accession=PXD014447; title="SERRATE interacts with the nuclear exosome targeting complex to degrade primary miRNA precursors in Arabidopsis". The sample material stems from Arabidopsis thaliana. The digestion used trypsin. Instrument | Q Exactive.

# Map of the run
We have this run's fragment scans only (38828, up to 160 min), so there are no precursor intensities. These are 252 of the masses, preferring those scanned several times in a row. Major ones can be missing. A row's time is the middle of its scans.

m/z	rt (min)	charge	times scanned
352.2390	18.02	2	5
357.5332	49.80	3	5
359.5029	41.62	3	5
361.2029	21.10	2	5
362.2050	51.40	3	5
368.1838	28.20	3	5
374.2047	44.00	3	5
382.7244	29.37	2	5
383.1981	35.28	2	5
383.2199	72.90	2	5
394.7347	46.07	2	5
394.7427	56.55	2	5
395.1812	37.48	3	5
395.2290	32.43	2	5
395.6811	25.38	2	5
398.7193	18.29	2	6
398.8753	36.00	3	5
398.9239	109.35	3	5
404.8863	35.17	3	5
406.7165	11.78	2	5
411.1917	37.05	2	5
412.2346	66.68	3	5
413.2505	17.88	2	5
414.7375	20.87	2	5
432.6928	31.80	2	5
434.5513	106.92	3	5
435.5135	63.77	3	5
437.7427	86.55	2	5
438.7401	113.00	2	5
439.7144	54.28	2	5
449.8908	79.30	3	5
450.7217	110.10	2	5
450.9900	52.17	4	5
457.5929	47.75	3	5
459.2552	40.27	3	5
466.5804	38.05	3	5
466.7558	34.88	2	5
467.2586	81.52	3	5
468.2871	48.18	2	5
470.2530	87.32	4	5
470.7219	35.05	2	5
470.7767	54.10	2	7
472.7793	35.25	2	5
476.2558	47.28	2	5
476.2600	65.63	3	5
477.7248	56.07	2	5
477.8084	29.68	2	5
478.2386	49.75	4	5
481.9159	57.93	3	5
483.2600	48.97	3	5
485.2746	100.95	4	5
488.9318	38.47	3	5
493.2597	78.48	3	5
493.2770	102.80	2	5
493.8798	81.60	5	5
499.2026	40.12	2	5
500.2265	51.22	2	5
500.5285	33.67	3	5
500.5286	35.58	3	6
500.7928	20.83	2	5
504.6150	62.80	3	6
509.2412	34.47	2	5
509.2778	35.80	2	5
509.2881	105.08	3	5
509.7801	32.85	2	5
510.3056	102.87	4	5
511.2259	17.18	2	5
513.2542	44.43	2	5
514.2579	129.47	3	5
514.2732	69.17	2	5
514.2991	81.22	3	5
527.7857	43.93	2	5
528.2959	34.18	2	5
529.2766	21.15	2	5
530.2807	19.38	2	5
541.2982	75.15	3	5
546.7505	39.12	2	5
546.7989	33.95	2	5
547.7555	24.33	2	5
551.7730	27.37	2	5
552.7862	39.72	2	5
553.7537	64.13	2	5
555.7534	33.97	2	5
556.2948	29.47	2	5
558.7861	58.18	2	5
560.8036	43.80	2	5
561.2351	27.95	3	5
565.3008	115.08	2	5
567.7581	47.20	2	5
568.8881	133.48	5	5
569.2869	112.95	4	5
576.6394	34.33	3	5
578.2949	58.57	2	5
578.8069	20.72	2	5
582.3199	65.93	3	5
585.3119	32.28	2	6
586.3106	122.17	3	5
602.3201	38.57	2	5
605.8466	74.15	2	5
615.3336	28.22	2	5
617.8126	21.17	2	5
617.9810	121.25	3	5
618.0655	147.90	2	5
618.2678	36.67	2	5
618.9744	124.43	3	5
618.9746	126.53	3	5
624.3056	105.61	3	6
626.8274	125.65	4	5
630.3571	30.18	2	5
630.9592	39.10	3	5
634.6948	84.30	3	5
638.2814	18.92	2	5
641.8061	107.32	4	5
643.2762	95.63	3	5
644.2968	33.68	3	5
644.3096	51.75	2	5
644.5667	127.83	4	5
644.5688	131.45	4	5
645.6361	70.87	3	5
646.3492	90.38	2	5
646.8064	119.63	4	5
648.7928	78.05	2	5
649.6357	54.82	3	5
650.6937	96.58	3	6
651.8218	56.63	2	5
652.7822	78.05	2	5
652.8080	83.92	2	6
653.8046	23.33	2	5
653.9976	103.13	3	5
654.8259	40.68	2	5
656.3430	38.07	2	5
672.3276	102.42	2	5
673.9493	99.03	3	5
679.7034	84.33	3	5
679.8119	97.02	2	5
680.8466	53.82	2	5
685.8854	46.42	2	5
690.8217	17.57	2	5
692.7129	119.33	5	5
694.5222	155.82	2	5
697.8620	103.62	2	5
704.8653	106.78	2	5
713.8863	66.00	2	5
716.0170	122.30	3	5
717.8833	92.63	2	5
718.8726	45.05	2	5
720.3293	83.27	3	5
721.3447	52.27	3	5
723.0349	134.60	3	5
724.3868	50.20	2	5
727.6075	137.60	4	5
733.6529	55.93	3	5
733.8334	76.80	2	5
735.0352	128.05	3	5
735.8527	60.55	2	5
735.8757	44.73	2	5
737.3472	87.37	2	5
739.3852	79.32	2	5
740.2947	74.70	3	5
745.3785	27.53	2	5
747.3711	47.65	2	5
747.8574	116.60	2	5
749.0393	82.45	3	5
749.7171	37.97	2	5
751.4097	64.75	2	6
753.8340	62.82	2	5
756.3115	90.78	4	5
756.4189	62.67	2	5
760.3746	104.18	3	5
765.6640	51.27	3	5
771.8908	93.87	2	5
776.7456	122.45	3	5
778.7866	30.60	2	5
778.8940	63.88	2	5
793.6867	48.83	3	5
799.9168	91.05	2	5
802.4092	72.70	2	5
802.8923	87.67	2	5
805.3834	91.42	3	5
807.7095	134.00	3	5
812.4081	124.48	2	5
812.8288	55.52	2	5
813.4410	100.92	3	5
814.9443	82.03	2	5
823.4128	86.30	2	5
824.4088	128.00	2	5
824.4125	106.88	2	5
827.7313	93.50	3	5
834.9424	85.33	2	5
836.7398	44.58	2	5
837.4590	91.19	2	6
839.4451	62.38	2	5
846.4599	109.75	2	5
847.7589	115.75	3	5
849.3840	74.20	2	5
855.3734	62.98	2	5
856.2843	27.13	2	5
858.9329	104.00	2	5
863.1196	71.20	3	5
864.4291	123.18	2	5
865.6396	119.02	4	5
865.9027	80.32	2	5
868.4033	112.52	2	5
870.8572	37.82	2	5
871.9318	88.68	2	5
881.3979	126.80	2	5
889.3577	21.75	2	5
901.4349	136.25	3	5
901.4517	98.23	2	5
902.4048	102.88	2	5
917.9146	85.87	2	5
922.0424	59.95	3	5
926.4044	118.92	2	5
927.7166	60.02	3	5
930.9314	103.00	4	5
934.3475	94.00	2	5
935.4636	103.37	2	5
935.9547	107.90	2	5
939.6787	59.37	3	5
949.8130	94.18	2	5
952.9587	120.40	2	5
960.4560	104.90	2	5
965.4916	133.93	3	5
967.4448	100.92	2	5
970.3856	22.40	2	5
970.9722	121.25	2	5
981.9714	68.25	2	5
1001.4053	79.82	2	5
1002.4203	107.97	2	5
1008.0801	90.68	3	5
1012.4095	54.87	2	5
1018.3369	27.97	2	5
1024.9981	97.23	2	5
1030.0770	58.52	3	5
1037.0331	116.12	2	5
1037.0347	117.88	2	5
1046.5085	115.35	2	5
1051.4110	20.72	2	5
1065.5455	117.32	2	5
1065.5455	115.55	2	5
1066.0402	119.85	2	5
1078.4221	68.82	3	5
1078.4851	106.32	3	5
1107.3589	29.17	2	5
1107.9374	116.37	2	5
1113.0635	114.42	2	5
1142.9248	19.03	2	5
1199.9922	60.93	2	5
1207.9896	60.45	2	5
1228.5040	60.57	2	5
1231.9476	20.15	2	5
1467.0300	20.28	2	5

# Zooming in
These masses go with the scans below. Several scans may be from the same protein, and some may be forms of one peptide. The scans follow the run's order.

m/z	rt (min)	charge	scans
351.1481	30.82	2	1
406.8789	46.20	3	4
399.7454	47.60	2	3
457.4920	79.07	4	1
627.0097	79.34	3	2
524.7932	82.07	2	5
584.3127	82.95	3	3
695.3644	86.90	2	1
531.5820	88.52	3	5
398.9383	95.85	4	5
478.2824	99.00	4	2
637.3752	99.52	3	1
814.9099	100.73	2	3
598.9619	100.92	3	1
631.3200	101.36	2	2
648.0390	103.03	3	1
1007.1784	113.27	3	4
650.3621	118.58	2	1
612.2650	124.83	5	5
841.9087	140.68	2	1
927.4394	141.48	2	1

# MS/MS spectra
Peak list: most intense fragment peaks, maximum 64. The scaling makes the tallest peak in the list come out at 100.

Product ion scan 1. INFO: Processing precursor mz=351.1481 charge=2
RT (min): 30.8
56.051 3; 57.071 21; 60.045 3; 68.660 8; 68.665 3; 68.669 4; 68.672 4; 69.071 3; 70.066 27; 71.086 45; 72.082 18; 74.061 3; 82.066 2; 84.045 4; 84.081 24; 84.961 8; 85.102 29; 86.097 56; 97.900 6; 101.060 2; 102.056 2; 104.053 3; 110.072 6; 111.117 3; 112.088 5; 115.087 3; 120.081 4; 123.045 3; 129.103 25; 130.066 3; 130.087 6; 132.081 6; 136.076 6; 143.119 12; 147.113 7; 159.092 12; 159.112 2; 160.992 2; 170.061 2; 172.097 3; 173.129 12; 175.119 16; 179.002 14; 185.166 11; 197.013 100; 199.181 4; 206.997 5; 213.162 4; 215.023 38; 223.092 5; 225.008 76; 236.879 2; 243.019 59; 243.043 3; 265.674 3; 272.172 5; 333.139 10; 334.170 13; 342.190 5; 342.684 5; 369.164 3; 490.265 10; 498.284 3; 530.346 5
Peptide call: unassigned

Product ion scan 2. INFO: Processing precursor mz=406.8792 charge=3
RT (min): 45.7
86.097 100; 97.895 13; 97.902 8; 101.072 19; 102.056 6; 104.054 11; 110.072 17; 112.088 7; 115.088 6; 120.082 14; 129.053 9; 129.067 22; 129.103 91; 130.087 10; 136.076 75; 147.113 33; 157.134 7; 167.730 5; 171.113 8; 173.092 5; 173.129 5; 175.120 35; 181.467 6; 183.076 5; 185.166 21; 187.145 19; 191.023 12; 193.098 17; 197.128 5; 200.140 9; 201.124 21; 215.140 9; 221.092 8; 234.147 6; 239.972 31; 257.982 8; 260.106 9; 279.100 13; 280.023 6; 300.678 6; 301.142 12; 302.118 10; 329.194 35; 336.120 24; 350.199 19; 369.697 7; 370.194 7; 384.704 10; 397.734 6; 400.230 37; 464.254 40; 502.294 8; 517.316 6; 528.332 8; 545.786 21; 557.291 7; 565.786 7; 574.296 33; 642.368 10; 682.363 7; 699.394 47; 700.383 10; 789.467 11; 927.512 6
Peptide call: AGYDIGNKAPGR, 99%
Annotation: 86.097 = immonium L/I | 101.072 = a2+ | 112.088 = immonium R-NH3 | 129.067 = b2+ | 136.076 = immonium Y | 171.113 = internal IG | 175.120 = y1+ | 193.098 = internal GY-CO | 200.140 = internal KA | 221.092 = internal GY | 279.100 = internal YD | 329.194 = y3+ | 336.120 = internal GYD | 350.199 = y7++ | 400.230 = y4+ | 464.254 = y9++ | 528.332 = y5+ | 545.786 = y10++ | 565.786 = y11-NH3++ | 574.296 = y11++ | 642.368 = y6+ | 682.363 = y7-NH3+ | 699.394 = y7+ | 927.512 = y9+

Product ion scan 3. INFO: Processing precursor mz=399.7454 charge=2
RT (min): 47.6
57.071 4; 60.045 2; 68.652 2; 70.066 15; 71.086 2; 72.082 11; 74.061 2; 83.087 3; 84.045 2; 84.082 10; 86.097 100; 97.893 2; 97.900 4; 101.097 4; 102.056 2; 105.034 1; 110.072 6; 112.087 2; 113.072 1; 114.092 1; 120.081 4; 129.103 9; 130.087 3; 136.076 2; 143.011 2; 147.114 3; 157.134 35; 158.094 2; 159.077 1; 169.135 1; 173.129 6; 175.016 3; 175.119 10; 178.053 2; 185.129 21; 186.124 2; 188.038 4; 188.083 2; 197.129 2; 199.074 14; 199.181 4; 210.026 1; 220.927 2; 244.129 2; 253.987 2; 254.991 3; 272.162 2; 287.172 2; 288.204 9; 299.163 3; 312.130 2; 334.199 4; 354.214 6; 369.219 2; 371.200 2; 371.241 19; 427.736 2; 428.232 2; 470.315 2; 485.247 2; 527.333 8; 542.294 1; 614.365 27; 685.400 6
Peptide call: unknown

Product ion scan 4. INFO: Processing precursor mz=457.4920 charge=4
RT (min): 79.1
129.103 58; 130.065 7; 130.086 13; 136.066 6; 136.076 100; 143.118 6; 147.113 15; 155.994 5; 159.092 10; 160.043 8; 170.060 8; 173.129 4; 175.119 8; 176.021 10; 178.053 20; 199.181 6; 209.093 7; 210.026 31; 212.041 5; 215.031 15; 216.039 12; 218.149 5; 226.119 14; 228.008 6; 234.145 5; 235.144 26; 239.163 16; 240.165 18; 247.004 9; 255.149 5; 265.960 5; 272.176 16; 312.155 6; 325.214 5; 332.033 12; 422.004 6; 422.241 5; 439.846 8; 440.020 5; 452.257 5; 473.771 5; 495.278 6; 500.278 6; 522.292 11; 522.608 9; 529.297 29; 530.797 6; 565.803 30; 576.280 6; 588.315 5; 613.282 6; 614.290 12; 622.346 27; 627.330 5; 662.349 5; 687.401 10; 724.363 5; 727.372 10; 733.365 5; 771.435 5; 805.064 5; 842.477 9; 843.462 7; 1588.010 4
Peptide call: YVDKFNAFANKPDVAK, 90%
Annotation: 129.103 = y1-H2O+ | 130.086 = y1-NH3+ | 136.076 = immonium Y | 147.113 = y1+ | 218.149 = y2+ | 235.144 = a2+ | 312.155 = internal PDV | 495.278 = y9++ | 529.297 = y5+ | 530.797 = y10++ | 771.435 = y7+ | 842.477 = y8+

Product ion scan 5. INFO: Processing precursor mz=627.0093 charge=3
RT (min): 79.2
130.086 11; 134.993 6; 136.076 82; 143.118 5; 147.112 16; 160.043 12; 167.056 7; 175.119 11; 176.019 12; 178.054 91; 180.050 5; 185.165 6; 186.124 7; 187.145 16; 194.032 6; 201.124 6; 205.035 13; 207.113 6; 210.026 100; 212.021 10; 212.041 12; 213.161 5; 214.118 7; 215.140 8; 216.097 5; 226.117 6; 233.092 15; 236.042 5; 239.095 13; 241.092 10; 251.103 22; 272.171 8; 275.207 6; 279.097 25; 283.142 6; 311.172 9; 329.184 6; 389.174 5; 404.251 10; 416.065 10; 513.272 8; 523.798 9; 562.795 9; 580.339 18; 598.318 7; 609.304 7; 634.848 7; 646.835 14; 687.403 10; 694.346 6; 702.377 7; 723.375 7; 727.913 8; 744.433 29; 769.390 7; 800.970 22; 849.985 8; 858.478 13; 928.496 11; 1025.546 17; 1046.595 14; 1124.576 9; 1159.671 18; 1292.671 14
Peptide call: YDLNTIISSKPKDEKK, 99%
Annotation: 130.086 = y1-NH3+ | 136.076 = immonium Y | 147.112 = y1+ | 251.103 = a2+ | 275.207 = y2+ | 279.097 = b2+ | 311.172 = internal LNT-H2O | 329.184 = internal LNT | 404.251 = y3+ | 523.798 = y9++ | 580.339 = y10++ | 598.318 = internal PKDEK | 687.403 = y12++ | 744.433 = y6+ | 800.970 = y14++ | 858.478 = y15++ | 1046.595 = y9+ | 1159.671 = y10+

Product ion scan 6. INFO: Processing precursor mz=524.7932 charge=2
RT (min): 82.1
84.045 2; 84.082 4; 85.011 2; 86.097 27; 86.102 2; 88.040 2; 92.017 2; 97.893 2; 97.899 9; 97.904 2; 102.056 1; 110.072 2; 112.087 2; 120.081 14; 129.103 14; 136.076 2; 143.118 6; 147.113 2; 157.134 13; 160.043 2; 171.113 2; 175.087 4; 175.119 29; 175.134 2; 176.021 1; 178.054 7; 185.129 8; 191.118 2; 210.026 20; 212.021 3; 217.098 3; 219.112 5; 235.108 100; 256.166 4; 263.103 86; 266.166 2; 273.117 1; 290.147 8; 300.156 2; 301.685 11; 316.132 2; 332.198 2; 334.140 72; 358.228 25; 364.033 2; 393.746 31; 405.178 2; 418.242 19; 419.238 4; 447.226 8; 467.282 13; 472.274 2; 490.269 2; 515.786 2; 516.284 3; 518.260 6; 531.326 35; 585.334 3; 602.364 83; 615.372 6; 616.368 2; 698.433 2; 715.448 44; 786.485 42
Peptide call: DFALALKDR, 99%
Annotation: 84.082 = immonium K-NH3 | 86.097 = immonium L/I | 88.040 = a1+ | 112.087 = immonium R-NH3 | 120.081 = immonium F | 157.134 = internal AL-CO | 175.119 = y1+ | 185.129 = internal AL | 191.118 = internal FA-CO | 219.112 = internal FA | 235.108 = a2+ | 256.166 = internal ALA | 263.103 = b2+ | 266.166 = y4++ | 273.117 = y2-NH3+ | 290.147 = y2+ | 301.685 = y5++ | 316.132 = b3-H2O+ | 332.198 = internal FAL | 334.140 = b3+ | 358.228 = y6++ | 393.746 = y7++ | 418.242 = y3+ | 447.226 = b4+ | 467.282 = y8++ | 490.269 = a5+ | 515.786 = parent-H2O++ | 516.284 = parent-NH3++ | 518.260 = b5+ | 531.326 = y4+ | 585.334 = y5-NH3+ | 602.364 = y5+ | 715.448 = y6+ | 786.485 = y7+

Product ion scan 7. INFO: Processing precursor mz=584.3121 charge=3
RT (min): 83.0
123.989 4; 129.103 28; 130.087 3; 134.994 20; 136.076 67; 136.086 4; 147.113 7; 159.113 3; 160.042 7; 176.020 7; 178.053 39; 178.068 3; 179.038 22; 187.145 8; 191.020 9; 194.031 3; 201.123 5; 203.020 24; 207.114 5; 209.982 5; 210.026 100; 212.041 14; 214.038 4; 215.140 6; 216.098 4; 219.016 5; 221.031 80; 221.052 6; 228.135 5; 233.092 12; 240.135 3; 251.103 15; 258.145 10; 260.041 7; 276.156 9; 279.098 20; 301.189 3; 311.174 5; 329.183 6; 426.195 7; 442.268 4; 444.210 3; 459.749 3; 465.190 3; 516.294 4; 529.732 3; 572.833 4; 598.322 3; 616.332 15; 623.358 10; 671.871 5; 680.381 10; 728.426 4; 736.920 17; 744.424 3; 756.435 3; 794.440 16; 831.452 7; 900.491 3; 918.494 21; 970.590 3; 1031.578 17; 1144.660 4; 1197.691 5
Compared with scan 5, the neutral mass is about 128.09 Da lighter. Recurring here: scan 5's b2+ and y1+. Moved by the same mass, divided by the ion's charge: scan 5's y3+ to 276.156 (y2+ here), y6+ to 616.332 (y5+ here), y9+ to 918.494 (y8+ here), y9++ to 459.749 (y8++ here), y10+ to 1031.578 (y9+ here).
Peptide call: YDLNTIISSKPKDEK, 99%
Annotation: 129.103 = y1-H2O+ | 130.087 = y1-NH3+ | 136.076 = immonium Y | 147.113 = y1+ | 251.103 = a2+ | 258.145 = y2-H2O+ | 276.156 = y2+ | 279.098 = b2+ | 311.174 = internal LNT-H2O | 329.183 = internal LNT | 442.268 = internal LNTI | 444.210 = internal DLNT | 459.749 = y8++ | 516.294 = y9++ | 572.833 = y10++ | 598.322 = y5-H2O+ | 616.332 = y5+ | 623.358 = y11++ | 671.871 = b12-H2O++ | 680.381 = y12++ | 736.920 = y13++ | 744.424 = y6+ | 794.440 = y14++ | 831.452 = y7+ | 900.491 = y8-H2O+ | 918.494 = y8+ | 1031.578 = y9+ | 1144.660 = y10+

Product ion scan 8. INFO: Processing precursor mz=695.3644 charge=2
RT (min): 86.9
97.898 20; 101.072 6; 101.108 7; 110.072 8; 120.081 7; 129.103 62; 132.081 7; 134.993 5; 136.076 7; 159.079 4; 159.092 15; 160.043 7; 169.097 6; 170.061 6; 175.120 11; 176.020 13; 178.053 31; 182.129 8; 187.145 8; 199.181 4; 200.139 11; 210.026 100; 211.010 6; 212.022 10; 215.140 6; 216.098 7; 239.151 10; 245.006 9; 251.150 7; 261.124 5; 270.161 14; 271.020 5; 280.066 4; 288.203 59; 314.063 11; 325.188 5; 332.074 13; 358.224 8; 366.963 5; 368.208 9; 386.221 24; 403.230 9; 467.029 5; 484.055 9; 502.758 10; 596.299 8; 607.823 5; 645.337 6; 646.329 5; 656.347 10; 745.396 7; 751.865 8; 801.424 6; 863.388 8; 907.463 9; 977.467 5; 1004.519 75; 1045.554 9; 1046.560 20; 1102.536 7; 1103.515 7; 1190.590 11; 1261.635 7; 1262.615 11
Peptide call: KAWPYVQNDLR, 99%
Annotation: 101.072 = immonium Q | 101.108 = a1+ | 136.076 = immonium Y | 159.092 = immonium W | 175.120 = y1+ | 182.129 = b2-H2O+ | 200.139 = b2+ | 288.203 = y2+ | 358.224 = a3+ | 368.208 = b3-H2O+ | 386.221 = b3+ | 403.230 = y3+ | 502.758 = y8++ | 645.337 = y5+ | 646.329 = b5+ | 745.396 = b6+ | 907.463 = y7+ | 1004.519 = y8+ | 1102.536 = b9+ | 1190.590 = y9+ | 1261.635 = y10+

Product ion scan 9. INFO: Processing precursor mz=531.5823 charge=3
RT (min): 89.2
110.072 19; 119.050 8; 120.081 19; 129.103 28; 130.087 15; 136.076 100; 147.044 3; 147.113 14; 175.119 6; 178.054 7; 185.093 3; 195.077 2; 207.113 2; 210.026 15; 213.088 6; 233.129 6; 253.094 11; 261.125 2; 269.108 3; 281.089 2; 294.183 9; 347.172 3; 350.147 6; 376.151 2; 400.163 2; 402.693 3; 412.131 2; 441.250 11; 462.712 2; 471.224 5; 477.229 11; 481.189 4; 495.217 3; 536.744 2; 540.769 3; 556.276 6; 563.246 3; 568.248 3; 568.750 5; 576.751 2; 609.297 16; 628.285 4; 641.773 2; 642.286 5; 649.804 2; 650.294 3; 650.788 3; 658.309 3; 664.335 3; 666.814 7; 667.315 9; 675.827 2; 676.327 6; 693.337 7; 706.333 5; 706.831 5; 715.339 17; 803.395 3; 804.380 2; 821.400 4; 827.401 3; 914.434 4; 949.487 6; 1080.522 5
Peptide call: YPDHMKQHDFFK, 99%
Annotation: 110.072 = immonium H | 120.081 = immonium F | 129.103 = y1-H2O+ | 130.087 = y1-NH3+ | 136.076 = immonium Y | 147.113 = y1+ | 185.093 = internal PD-CO | 213.088 = internal PD | 233.129 = a2+ | 253.094 = internal DH | 261.125 = b2+ | 269.108 = internal HM | 294.183 = y2+ | 347.172 = y5++ | 350.147 = internal PDH | 376.151 = b3+ | 400.163 = internal HDF | 402.693 = y6-NH3++ | 441.250 = y3+ | 477.229 = y11+++ | 481.189 = internal PDHM | 540.769 = y8++ | 556.276 = y4+ | 576.751 = b9++ | 609.297 = y9++ | 641.773 = b10-NH3++ | 650.294 = b10++ | 658.309 = y10-NH3++ | 666.814 = y10++ | 667.315 = y10++ 13C | 693.337 = y5+ | 706.333 = y11-H2O++ | 706.831 = y11-NH3++ | 715.339 = y11++ | 803.395 = y6-H2O+ | 804.380 = y6-NH3+ | 821.400 = y6+ | 949.487 = y7+ | 1080.522 = y8+

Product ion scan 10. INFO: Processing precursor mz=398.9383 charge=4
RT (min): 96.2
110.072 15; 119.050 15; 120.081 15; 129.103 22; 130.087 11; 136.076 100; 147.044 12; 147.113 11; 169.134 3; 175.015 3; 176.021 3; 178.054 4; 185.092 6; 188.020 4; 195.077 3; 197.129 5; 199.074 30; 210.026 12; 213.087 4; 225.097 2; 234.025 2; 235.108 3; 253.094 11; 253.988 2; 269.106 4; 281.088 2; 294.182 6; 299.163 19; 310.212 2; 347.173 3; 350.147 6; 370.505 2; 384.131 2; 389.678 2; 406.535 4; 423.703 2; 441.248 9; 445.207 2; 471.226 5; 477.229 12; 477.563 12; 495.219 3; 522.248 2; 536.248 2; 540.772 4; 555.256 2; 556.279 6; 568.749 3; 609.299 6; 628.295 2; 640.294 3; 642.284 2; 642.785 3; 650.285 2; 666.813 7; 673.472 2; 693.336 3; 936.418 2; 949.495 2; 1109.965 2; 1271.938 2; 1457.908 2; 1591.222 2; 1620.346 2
The same neutral mass as scan 9, in a different charge state, but 7 min later. Recurring here: that scan's y4+, y5+, y5++, y7+, y8++, y9++, y10++ and y11+++.
Peptide call: YPDHMKQHDFFK, 99%
Annotation: 110.072 = immonium H | 120.081 = immonium F | 129.103 = y1-H2O+ | 130.087 = y1-NH3+ | 136.076 = immonium Y | 147.113 = y1+ | 185.092 = internal PD-CO | 213.087 = internal PD | 225.097 = internal DH-CO | 253.094 = internal DH | 269.106 = internal HM | 294.182 = y2+ | 347.173 = y5++ | 350.147 = internal PDH | 406.535 = y9+++ | 441.248 = y3+ | 477.229 = y11+++ | 477.563 = y11+++ 13C | 540.772 = y8++ | 556.279 = y4+ | 609.299 = y9++ | 650.285 = b10++ | 666.813 = y10++ | 693.336 = y5+ | 949.495 = y7+

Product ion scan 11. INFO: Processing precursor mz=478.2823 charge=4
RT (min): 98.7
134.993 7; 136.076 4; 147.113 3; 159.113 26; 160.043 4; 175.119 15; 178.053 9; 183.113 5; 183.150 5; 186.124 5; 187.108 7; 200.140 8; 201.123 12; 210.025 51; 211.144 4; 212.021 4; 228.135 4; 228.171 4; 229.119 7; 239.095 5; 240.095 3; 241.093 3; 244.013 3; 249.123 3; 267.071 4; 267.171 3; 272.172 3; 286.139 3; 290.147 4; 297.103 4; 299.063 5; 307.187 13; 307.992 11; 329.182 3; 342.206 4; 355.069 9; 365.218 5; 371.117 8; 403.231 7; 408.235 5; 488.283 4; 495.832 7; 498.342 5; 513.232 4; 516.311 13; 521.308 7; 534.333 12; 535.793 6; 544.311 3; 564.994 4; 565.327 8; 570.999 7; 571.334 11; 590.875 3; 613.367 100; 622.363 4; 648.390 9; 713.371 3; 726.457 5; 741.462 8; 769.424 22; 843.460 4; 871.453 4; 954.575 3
Peptide call: AKESAKDIINVKPLIDR, 99%
Annotation: 175.119 = y1+ | 183.113 = b2-NH3+ | 183.150 = internal PL-CO | 200.140 = b2+ | 201.123 = internal DI-CO | 211.144 = internal PL | 228.135 = internal IN | 228.171 = internal VK | 229.119 = internal DI | 290.147 = y2+ | 307.187 = y5++ | 329.182 = b3+ | 403.231 = y3+ | 516.311 = y4+ | 534.333 = y9++ | 535.793 = b10++ | 570.999 = y15+++ | 571.334 = y15+++ 13C | 590.875 = y10++ | 613.367 = y5+ | 648.390 = y11++ | 741.462 = y6+ | 843.460 = b8+ | 954.575 = y8+

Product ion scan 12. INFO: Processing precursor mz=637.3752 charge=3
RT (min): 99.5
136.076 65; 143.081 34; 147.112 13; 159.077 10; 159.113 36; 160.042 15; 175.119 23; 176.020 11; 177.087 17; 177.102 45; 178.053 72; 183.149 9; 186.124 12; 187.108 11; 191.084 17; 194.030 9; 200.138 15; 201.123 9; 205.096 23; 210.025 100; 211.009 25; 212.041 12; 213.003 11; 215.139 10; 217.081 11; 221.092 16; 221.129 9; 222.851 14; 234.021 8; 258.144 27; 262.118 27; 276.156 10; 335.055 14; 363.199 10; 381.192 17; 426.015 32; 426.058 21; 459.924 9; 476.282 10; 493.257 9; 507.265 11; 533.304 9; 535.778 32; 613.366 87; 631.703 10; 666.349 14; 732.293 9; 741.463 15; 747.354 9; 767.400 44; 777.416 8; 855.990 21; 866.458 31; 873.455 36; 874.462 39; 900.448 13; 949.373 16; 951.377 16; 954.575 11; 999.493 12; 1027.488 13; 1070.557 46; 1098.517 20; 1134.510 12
The same neutral mass as scan 11, at another charge. Shared peaks include that scan's b2+, y1+, y5+, y6+ and y8+.
Peptide call: AKESAKDIINVKPLIDR, 90%
Annotation: 175.119 = y1+ | 200.138 = b2+ | 613.366 = y5+ | 631.703 = parent-NH3+++ | 741.463 = y6+ | 855.990 = y15++ | 954.575 = y8+

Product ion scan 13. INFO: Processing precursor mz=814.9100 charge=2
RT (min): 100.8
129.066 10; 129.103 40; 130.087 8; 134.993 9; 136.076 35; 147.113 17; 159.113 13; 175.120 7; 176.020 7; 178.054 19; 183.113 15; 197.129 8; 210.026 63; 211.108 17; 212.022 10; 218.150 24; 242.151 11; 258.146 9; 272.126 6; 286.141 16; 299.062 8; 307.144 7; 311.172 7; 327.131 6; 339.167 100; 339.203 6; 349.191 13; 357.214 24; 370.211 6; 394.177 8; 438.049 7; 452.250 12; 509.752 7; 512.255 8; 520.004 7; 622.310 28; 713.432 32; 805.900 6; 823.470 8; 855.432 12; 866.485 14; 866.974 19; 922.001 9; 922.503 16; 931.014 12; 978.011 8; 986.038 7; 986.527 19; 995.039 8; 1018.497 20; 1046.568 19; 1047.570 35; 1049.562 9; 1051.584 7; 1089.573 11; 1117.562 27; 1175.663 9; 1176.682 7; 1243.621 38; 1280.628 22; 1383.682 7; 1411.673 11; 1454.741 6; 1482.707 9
Peptide call: (+42.01)-AATLGRDQYVYMAK, 99%
Annotation: 129.103 = y1-H2O+ | 130.087 = y1-NH3+ | 136.076 = immonium Y | 147.113 = y1+ | 218.150 = y2+ | 258.146 = a3+ | 286.141 = b3+ | 349.191 = y3+ | 394.177 = internal VYM | 509.752 = b9++ | 512.255 = y4+ | 805.900 = parent-H2O++ | 855.432 = b8+ | 1018.497 = b9+ | 1089.573 = a10+ | 1117.562 = b10+ | 1280.628 = b11+ | 1383.682 = a12+ | 1411.673 = b12+ | 1482.707 = b13+

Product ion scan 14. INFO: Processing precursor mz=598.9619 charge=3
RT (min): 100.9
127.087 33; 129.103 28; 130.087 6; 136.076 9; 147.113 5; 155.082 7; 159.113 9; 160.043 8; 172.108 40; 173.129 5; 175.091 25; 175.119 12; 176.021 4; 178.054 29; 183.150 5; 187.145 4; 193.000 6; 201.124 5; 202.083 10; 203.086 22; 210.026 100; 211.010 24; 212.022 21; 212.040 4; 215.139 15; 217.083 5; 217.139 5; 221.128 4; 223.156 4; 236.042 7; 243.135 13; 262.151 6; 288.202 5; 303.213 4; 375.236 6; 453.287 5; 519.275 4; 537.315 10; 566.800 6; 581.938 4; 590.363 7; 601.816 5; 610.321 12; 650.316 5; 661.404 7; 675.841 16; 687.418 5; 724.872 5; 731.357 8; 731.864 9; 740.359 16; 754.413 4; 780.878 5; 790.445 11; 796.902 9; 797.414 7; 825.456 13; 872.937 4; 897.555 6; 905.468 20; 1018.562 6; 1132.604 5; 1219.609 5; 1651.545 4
Peptide call: AMIEMSNLDEASKLSR, 99%
Annotation: 175.091 = a2+ | 175.119 = y1+ | 203.086 = b2+ | 262.151 = y2+ | 375.236 = y3+ | 566.800 = y10++ | 590.363 = y5+ | 601.816 = y11-NH3++ | 610.321 = y11++ | 661.404 = y6+ | 675.841 = y12++ | 731.357 = y13-H2O++ | 731.864 = y13-H2O++ 13C | 740.359 = y13++ | 790.445 = y7+ | 796.902 = y14++ | 905.468 = y8+ | 1018.562 = y9+ | 1132.604 = y10+

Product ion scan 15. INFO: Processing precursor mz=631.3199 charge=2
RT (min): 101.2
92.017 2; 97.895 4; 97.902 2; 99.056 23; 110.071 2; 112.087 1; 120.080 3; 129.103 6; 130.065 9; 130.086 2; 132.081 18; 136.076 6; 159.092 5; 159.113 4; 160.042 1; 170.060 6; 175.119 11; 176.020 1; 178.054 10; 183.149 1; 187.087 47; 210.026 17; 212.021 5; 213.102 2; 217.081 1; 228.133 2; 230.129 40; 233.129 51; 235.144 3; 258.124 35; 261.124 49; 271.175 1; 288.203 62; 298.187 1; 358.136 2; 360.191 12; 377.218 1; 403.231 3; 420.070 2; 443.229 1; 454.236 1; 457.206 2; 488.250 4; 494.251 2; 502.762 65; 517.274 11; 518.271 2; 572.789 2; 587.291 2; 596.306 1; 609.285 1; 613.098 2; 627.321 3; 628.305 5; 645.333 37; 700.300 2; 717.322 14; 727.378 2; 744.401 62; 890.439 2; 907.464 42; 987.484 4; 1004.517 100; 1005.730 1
Relative to scan 8, this peptide measures about 128.09 Da lighter. Shared peaks include scan 8's y1+, y2+, y3+, y5+, y7+, y8+ and y8++. Shifted by that mass: scan 8's b3+ to 258.124 (b2+ here).
Peptide call: AWPYVQNDLR, 99%
Annotation: 112.087 = immonium R-NH3 | 136.076 = immonium Y | 159.092 = immonium W | 175.119 = y1+ | 228.133 = internal VQ | 230.129 = a2+ | 233.129 = internal PY-CO | 258.124 = b2+ | 261.124 = internal PY | 271.175 = y2-NH3+ | 288.203 = y2+ | 358.136 = internal QND | 360.191 = internal PYV | 403.231 = y3+ | 454.236 = y7++ | 457.206 = internal VQND | 488.250 = internal PYVQ | 494.251 = y8-NH3++ | 502.762 = y8++ | 517.274 = y4+ | 587.291 = y9-NH3++ | 627.321 = y5-H2O+ | 628.305 = y5-NH3+ | 645.333 = y5+ | 717.322 = internal PYVQND | 727.378 = y6-NH3+ | 744.401 = y6+ | 890.439 = y7-NH3+ | 907.464 = y7+ | 987.484 = y8-NH3+ | 1004.517 = y8+

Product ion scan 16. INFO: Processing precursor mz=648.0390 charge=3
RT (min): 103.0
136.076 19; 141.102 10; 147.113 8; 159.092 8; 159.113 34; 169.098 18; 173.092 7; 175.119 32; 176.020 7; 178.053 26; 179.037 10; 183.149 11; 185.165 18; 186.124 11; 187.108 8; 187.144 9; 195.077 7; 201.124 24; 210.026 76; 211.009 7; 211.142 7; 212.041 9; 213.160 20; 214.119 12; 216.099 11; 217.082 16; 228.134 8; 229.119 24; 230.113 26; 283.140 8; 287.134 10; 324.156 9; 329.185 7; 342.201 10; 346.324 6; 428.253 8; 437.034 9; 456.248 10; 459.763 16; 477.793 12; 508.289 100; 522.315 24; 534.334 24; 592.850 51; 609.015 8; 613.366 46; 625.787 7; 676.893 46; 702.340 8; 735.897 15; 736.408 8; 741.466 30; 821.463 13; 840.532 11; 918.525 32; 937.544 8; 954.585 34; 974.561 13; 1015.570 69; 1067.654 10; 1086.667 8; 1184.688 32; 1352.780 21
Peptide call: none found

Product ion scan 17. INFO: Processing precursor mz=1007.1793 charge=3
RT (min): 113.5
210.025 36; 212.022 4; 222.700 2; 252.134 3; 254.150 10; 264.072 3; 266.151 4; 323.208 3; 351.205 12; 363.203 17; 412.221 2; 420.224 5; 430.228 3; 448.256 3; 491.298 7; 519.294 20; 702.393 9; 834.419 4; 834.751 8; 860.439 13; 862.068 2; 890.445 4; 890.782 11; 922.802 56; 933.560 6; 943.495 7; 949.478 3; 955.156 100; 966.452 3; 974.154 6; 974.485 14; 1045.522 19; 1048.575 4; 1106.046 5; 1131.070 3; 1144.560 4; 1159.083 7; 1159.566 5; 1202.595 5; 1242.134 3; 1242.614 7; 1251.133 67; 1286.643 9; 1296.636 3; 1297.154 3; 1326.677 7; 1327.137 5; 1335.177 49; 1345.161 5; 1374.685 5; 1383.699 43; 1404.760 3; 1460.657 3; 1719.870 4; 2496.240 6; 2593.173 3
Peptide call: VGPPPAPSGGLPGTDNSDQARDFALALKDR, 90%
Annotation: 252.134 = internal GPP | 254.150 = b3+ | 266.151 = internal PPA | 323.208 = a4+ | 351.205 = b4+ | 363.203 = internal PPPA | 412.221 = internal PSGGL | 448.256 = b5+ | 491.298 = a6+ | 519.294 = b6+ | 702.393 = y12++ | 860.439 = y15++ | 922.802 = y27+++ | 933.560 = y8+ | 955.156 = y28+++ | 974.154 = y29+++ | 974.485 = y29+++ 13C | 1045.522 = y19++ | 1048.575 = y9+ | 1159.083 = y22++ | 1202.595 = y23++ | 1242.134 = y24-H2O++ | 1242.614 = y24-NH3++ | 1251.133 = y24++ | 1286.643 = y25++ | 1326.677 = y26-NH3++ | 1335.177 = y26++ | 1374.685 = y27-H2O++ | 1383.699 = y27++ | 1719.870 = y15+

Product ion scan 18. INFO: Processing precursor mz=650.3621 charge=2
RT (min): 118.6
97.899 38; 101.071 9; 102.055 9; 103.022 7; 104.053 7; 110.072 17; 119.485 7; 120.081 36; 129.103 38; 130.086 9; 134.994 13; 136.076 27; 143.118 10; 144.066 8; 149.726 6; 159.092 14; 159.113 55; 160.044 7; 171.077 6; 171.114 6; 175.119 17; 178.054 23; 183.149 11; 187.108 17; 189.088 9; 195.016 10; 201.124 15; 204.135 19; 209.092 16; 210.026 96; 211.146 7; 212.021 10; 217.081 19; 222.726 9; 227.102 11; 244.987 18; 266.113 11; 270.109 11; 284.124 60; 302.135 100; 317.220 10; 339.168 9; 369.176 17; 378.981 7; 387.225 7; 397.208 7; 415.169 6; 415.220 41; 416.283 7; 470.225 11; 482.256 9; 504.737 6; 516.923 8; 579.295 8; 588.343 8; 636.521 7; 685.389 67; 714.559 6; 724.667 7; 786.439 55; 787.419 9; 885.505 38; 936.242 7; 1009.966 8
Peptide call: (+42.01)-TTGLVTPGDVIGK, 99%
Annotation: 129.103 = y1-H2O+ | 130.086 = y1-NH3+ | 144.066 = b1+ | 187.108 = y2-NH3+ | 204.135 = y2+ | 227.102 = b2-H2O+ | 270.109 = internal PGD | 284.124 = b3-H2O+ | 302.135 = b3+ | 317.220 = y3+ | 369.176 = internal PGDV | 387.225 = a4+ | 397.208 = b4-H2O+ | 415.220 = b4+ | 588.343 = y6+ | 685.389 = y7+ | 786.439 = y8+ | 885.505 = y9+

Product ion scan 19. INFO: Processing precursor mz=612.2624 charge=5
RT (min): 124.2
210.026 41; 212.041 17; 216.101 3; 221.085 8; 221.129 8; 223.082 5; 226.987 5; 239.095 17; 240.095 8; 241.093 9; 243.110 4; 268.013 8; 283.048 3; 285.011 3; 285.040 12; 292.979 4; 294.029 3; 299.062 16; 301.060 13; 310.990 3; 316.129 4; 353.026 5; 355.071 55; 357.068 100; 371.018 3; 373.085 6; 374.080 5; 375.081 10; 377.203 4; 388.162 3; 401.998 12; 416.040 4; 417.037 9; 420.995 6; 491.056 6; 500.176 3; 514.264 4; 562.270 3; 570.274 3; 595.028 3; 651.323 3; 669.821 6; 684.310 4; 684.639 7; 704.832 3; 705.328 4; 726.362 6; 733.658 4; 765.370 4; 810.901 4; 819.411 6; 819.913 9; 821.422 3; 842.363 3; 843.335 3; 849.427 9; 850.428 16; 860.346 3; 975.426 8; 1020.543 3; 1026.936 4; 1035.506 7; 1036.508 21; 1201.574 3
Peptide call: no peptide assigned

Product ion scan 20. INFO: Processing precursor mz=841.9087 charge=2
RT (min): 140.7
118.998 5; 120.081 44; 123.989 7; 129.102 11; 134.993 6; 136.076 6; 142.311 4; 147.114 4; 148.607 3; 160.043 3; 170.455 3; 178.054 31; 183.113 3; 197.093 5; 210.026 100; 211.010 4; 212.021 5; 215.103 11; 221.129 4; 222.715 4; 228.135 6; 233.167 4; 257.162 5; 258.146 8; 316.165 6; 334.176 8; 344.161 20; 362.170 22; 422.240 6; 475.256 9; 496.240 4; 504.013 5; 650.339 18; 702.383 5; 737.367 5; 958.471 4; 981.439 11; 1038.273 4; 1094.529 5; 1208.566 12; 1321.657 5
Peptide call: (+42.01)-ATFINLEDSPMFQK, 99%
Annotation: 120.081 = immonium F | 129.102 = y1-H2O+ | 147.114 = y1+ | 197.093 = b2-H2O+ | 215.103 = b2+ | 228.135 = internal IN | 257.162 = y2-H2O+ | 258.146 = y2-NH3+ | 334.176 = a3+ | 344.161 = b3-H2O+ | 362.170 = b3+ | 422.240 = y3+ | 475.256 = b4+ | 650.339 = y5+ | 702.383 = b6+ | 737.367 = y6+ | 981.439 = y8+ | 1094.529 = y9+ | 1208.566 = y10+ | 1321.657 = y11+

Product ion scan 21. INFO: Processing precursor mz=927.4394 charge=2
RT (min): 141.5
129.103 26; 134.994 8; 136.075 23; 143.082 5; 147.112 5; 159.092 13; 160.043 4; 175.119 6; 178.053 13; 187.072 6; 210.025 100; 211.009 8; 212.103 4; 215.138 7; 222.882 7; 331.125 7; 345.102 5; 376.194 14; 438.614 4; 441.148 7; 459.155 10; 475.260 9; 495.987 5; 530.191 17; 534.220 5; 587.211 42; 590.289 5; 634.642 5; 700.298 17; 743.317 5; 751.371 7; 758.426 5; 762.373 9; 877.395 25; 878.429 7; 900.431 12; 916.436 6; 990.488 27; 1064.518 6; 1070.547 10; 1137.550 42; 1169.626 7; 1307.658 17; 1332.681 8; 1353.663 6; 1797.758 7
Peptide call: C(+57.02)LSDAGLFLDTADVSGGR, 99%
Annotation: 175.119 = y1+ | 331.125 = internal SDAG | 376.194 = y4+ | 475.260 = y5+ | 590.289 = y6+ | 762.373 = y8+ | 877.395 = y9+ | 990.488 = y10+ | 1137.550 = y11+ | 1307.658 = y13+

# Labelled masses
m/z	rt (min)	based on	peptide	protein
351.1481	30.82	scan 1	no label	-
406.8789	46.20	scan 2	AGYDIGNKAPGR	BGLU20
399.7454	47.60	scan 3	no label	-
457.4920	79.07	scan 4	YVDKFNAFANKPDVAK	BGLU20
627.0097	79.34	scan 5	YDLNTIISSKPKDEKK	PSBQ1
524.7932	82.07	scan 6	DFALALKDR	PSBQ1
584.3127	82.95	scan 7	YDLNTIISSKPKDEK	PSBQ1
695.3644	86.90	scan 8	KAWPYVQNDLR	PSBQ1 (or a close relative)
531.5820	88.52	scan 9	YPDHMKQHDFFK	GFP
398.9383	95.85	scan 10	YPDHMKQHDFFK	GFP
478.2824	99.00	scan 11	AKESAKDIINVKPLIDR	PSBQ1
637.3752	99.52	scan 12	AKESAKDIINVKPLIDR	PSBQ1
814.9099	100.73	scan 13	(+42.01)-AATLGRDQYVYMAK	GRF6
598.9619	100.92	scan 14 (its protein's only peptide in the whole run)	AMIEMSNLDEASKLSR	At3g60960 (rests on one peptide)
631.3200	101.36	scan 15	AWPYVQNDLR	PSBQ1 (or a close relative)
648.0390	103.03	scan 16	no label	-
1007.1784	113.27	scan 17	VGPPPAPSGGLPGTDNSDQARDFALALKDR	a variant or close relative of PSBQ1
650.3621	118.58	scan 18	(+42.01)-TTGLVTPGDVIGK	hypothetical protein (A0A7G2FF59)
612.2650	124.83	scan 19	no label	-
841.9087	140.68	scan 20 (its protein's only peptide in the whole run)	(+42.01)-ATFINLEDSPMFQK	AGD4 (rests on one peptide)
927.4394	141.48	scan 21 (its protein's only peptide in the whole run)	C(+57.02)LSDAGLFLDTADVSGGR	PAE12 (rests on one peptide)

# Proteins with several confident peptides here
- Scans 2 and 4: 2 peptides of Beta-glucosidase 20 (BGLU20, Q84WV2). These scans cover residues 212-223 and 381-396 of its 535 residues.
- Scans 5, 6, 7, 8, 11, 12, 15 and 17: 7 peptides of Oxygen-evolving enhancer protein 3-1, chloroplastic (PSBQ1, Q9XFT3) or of its close relatives.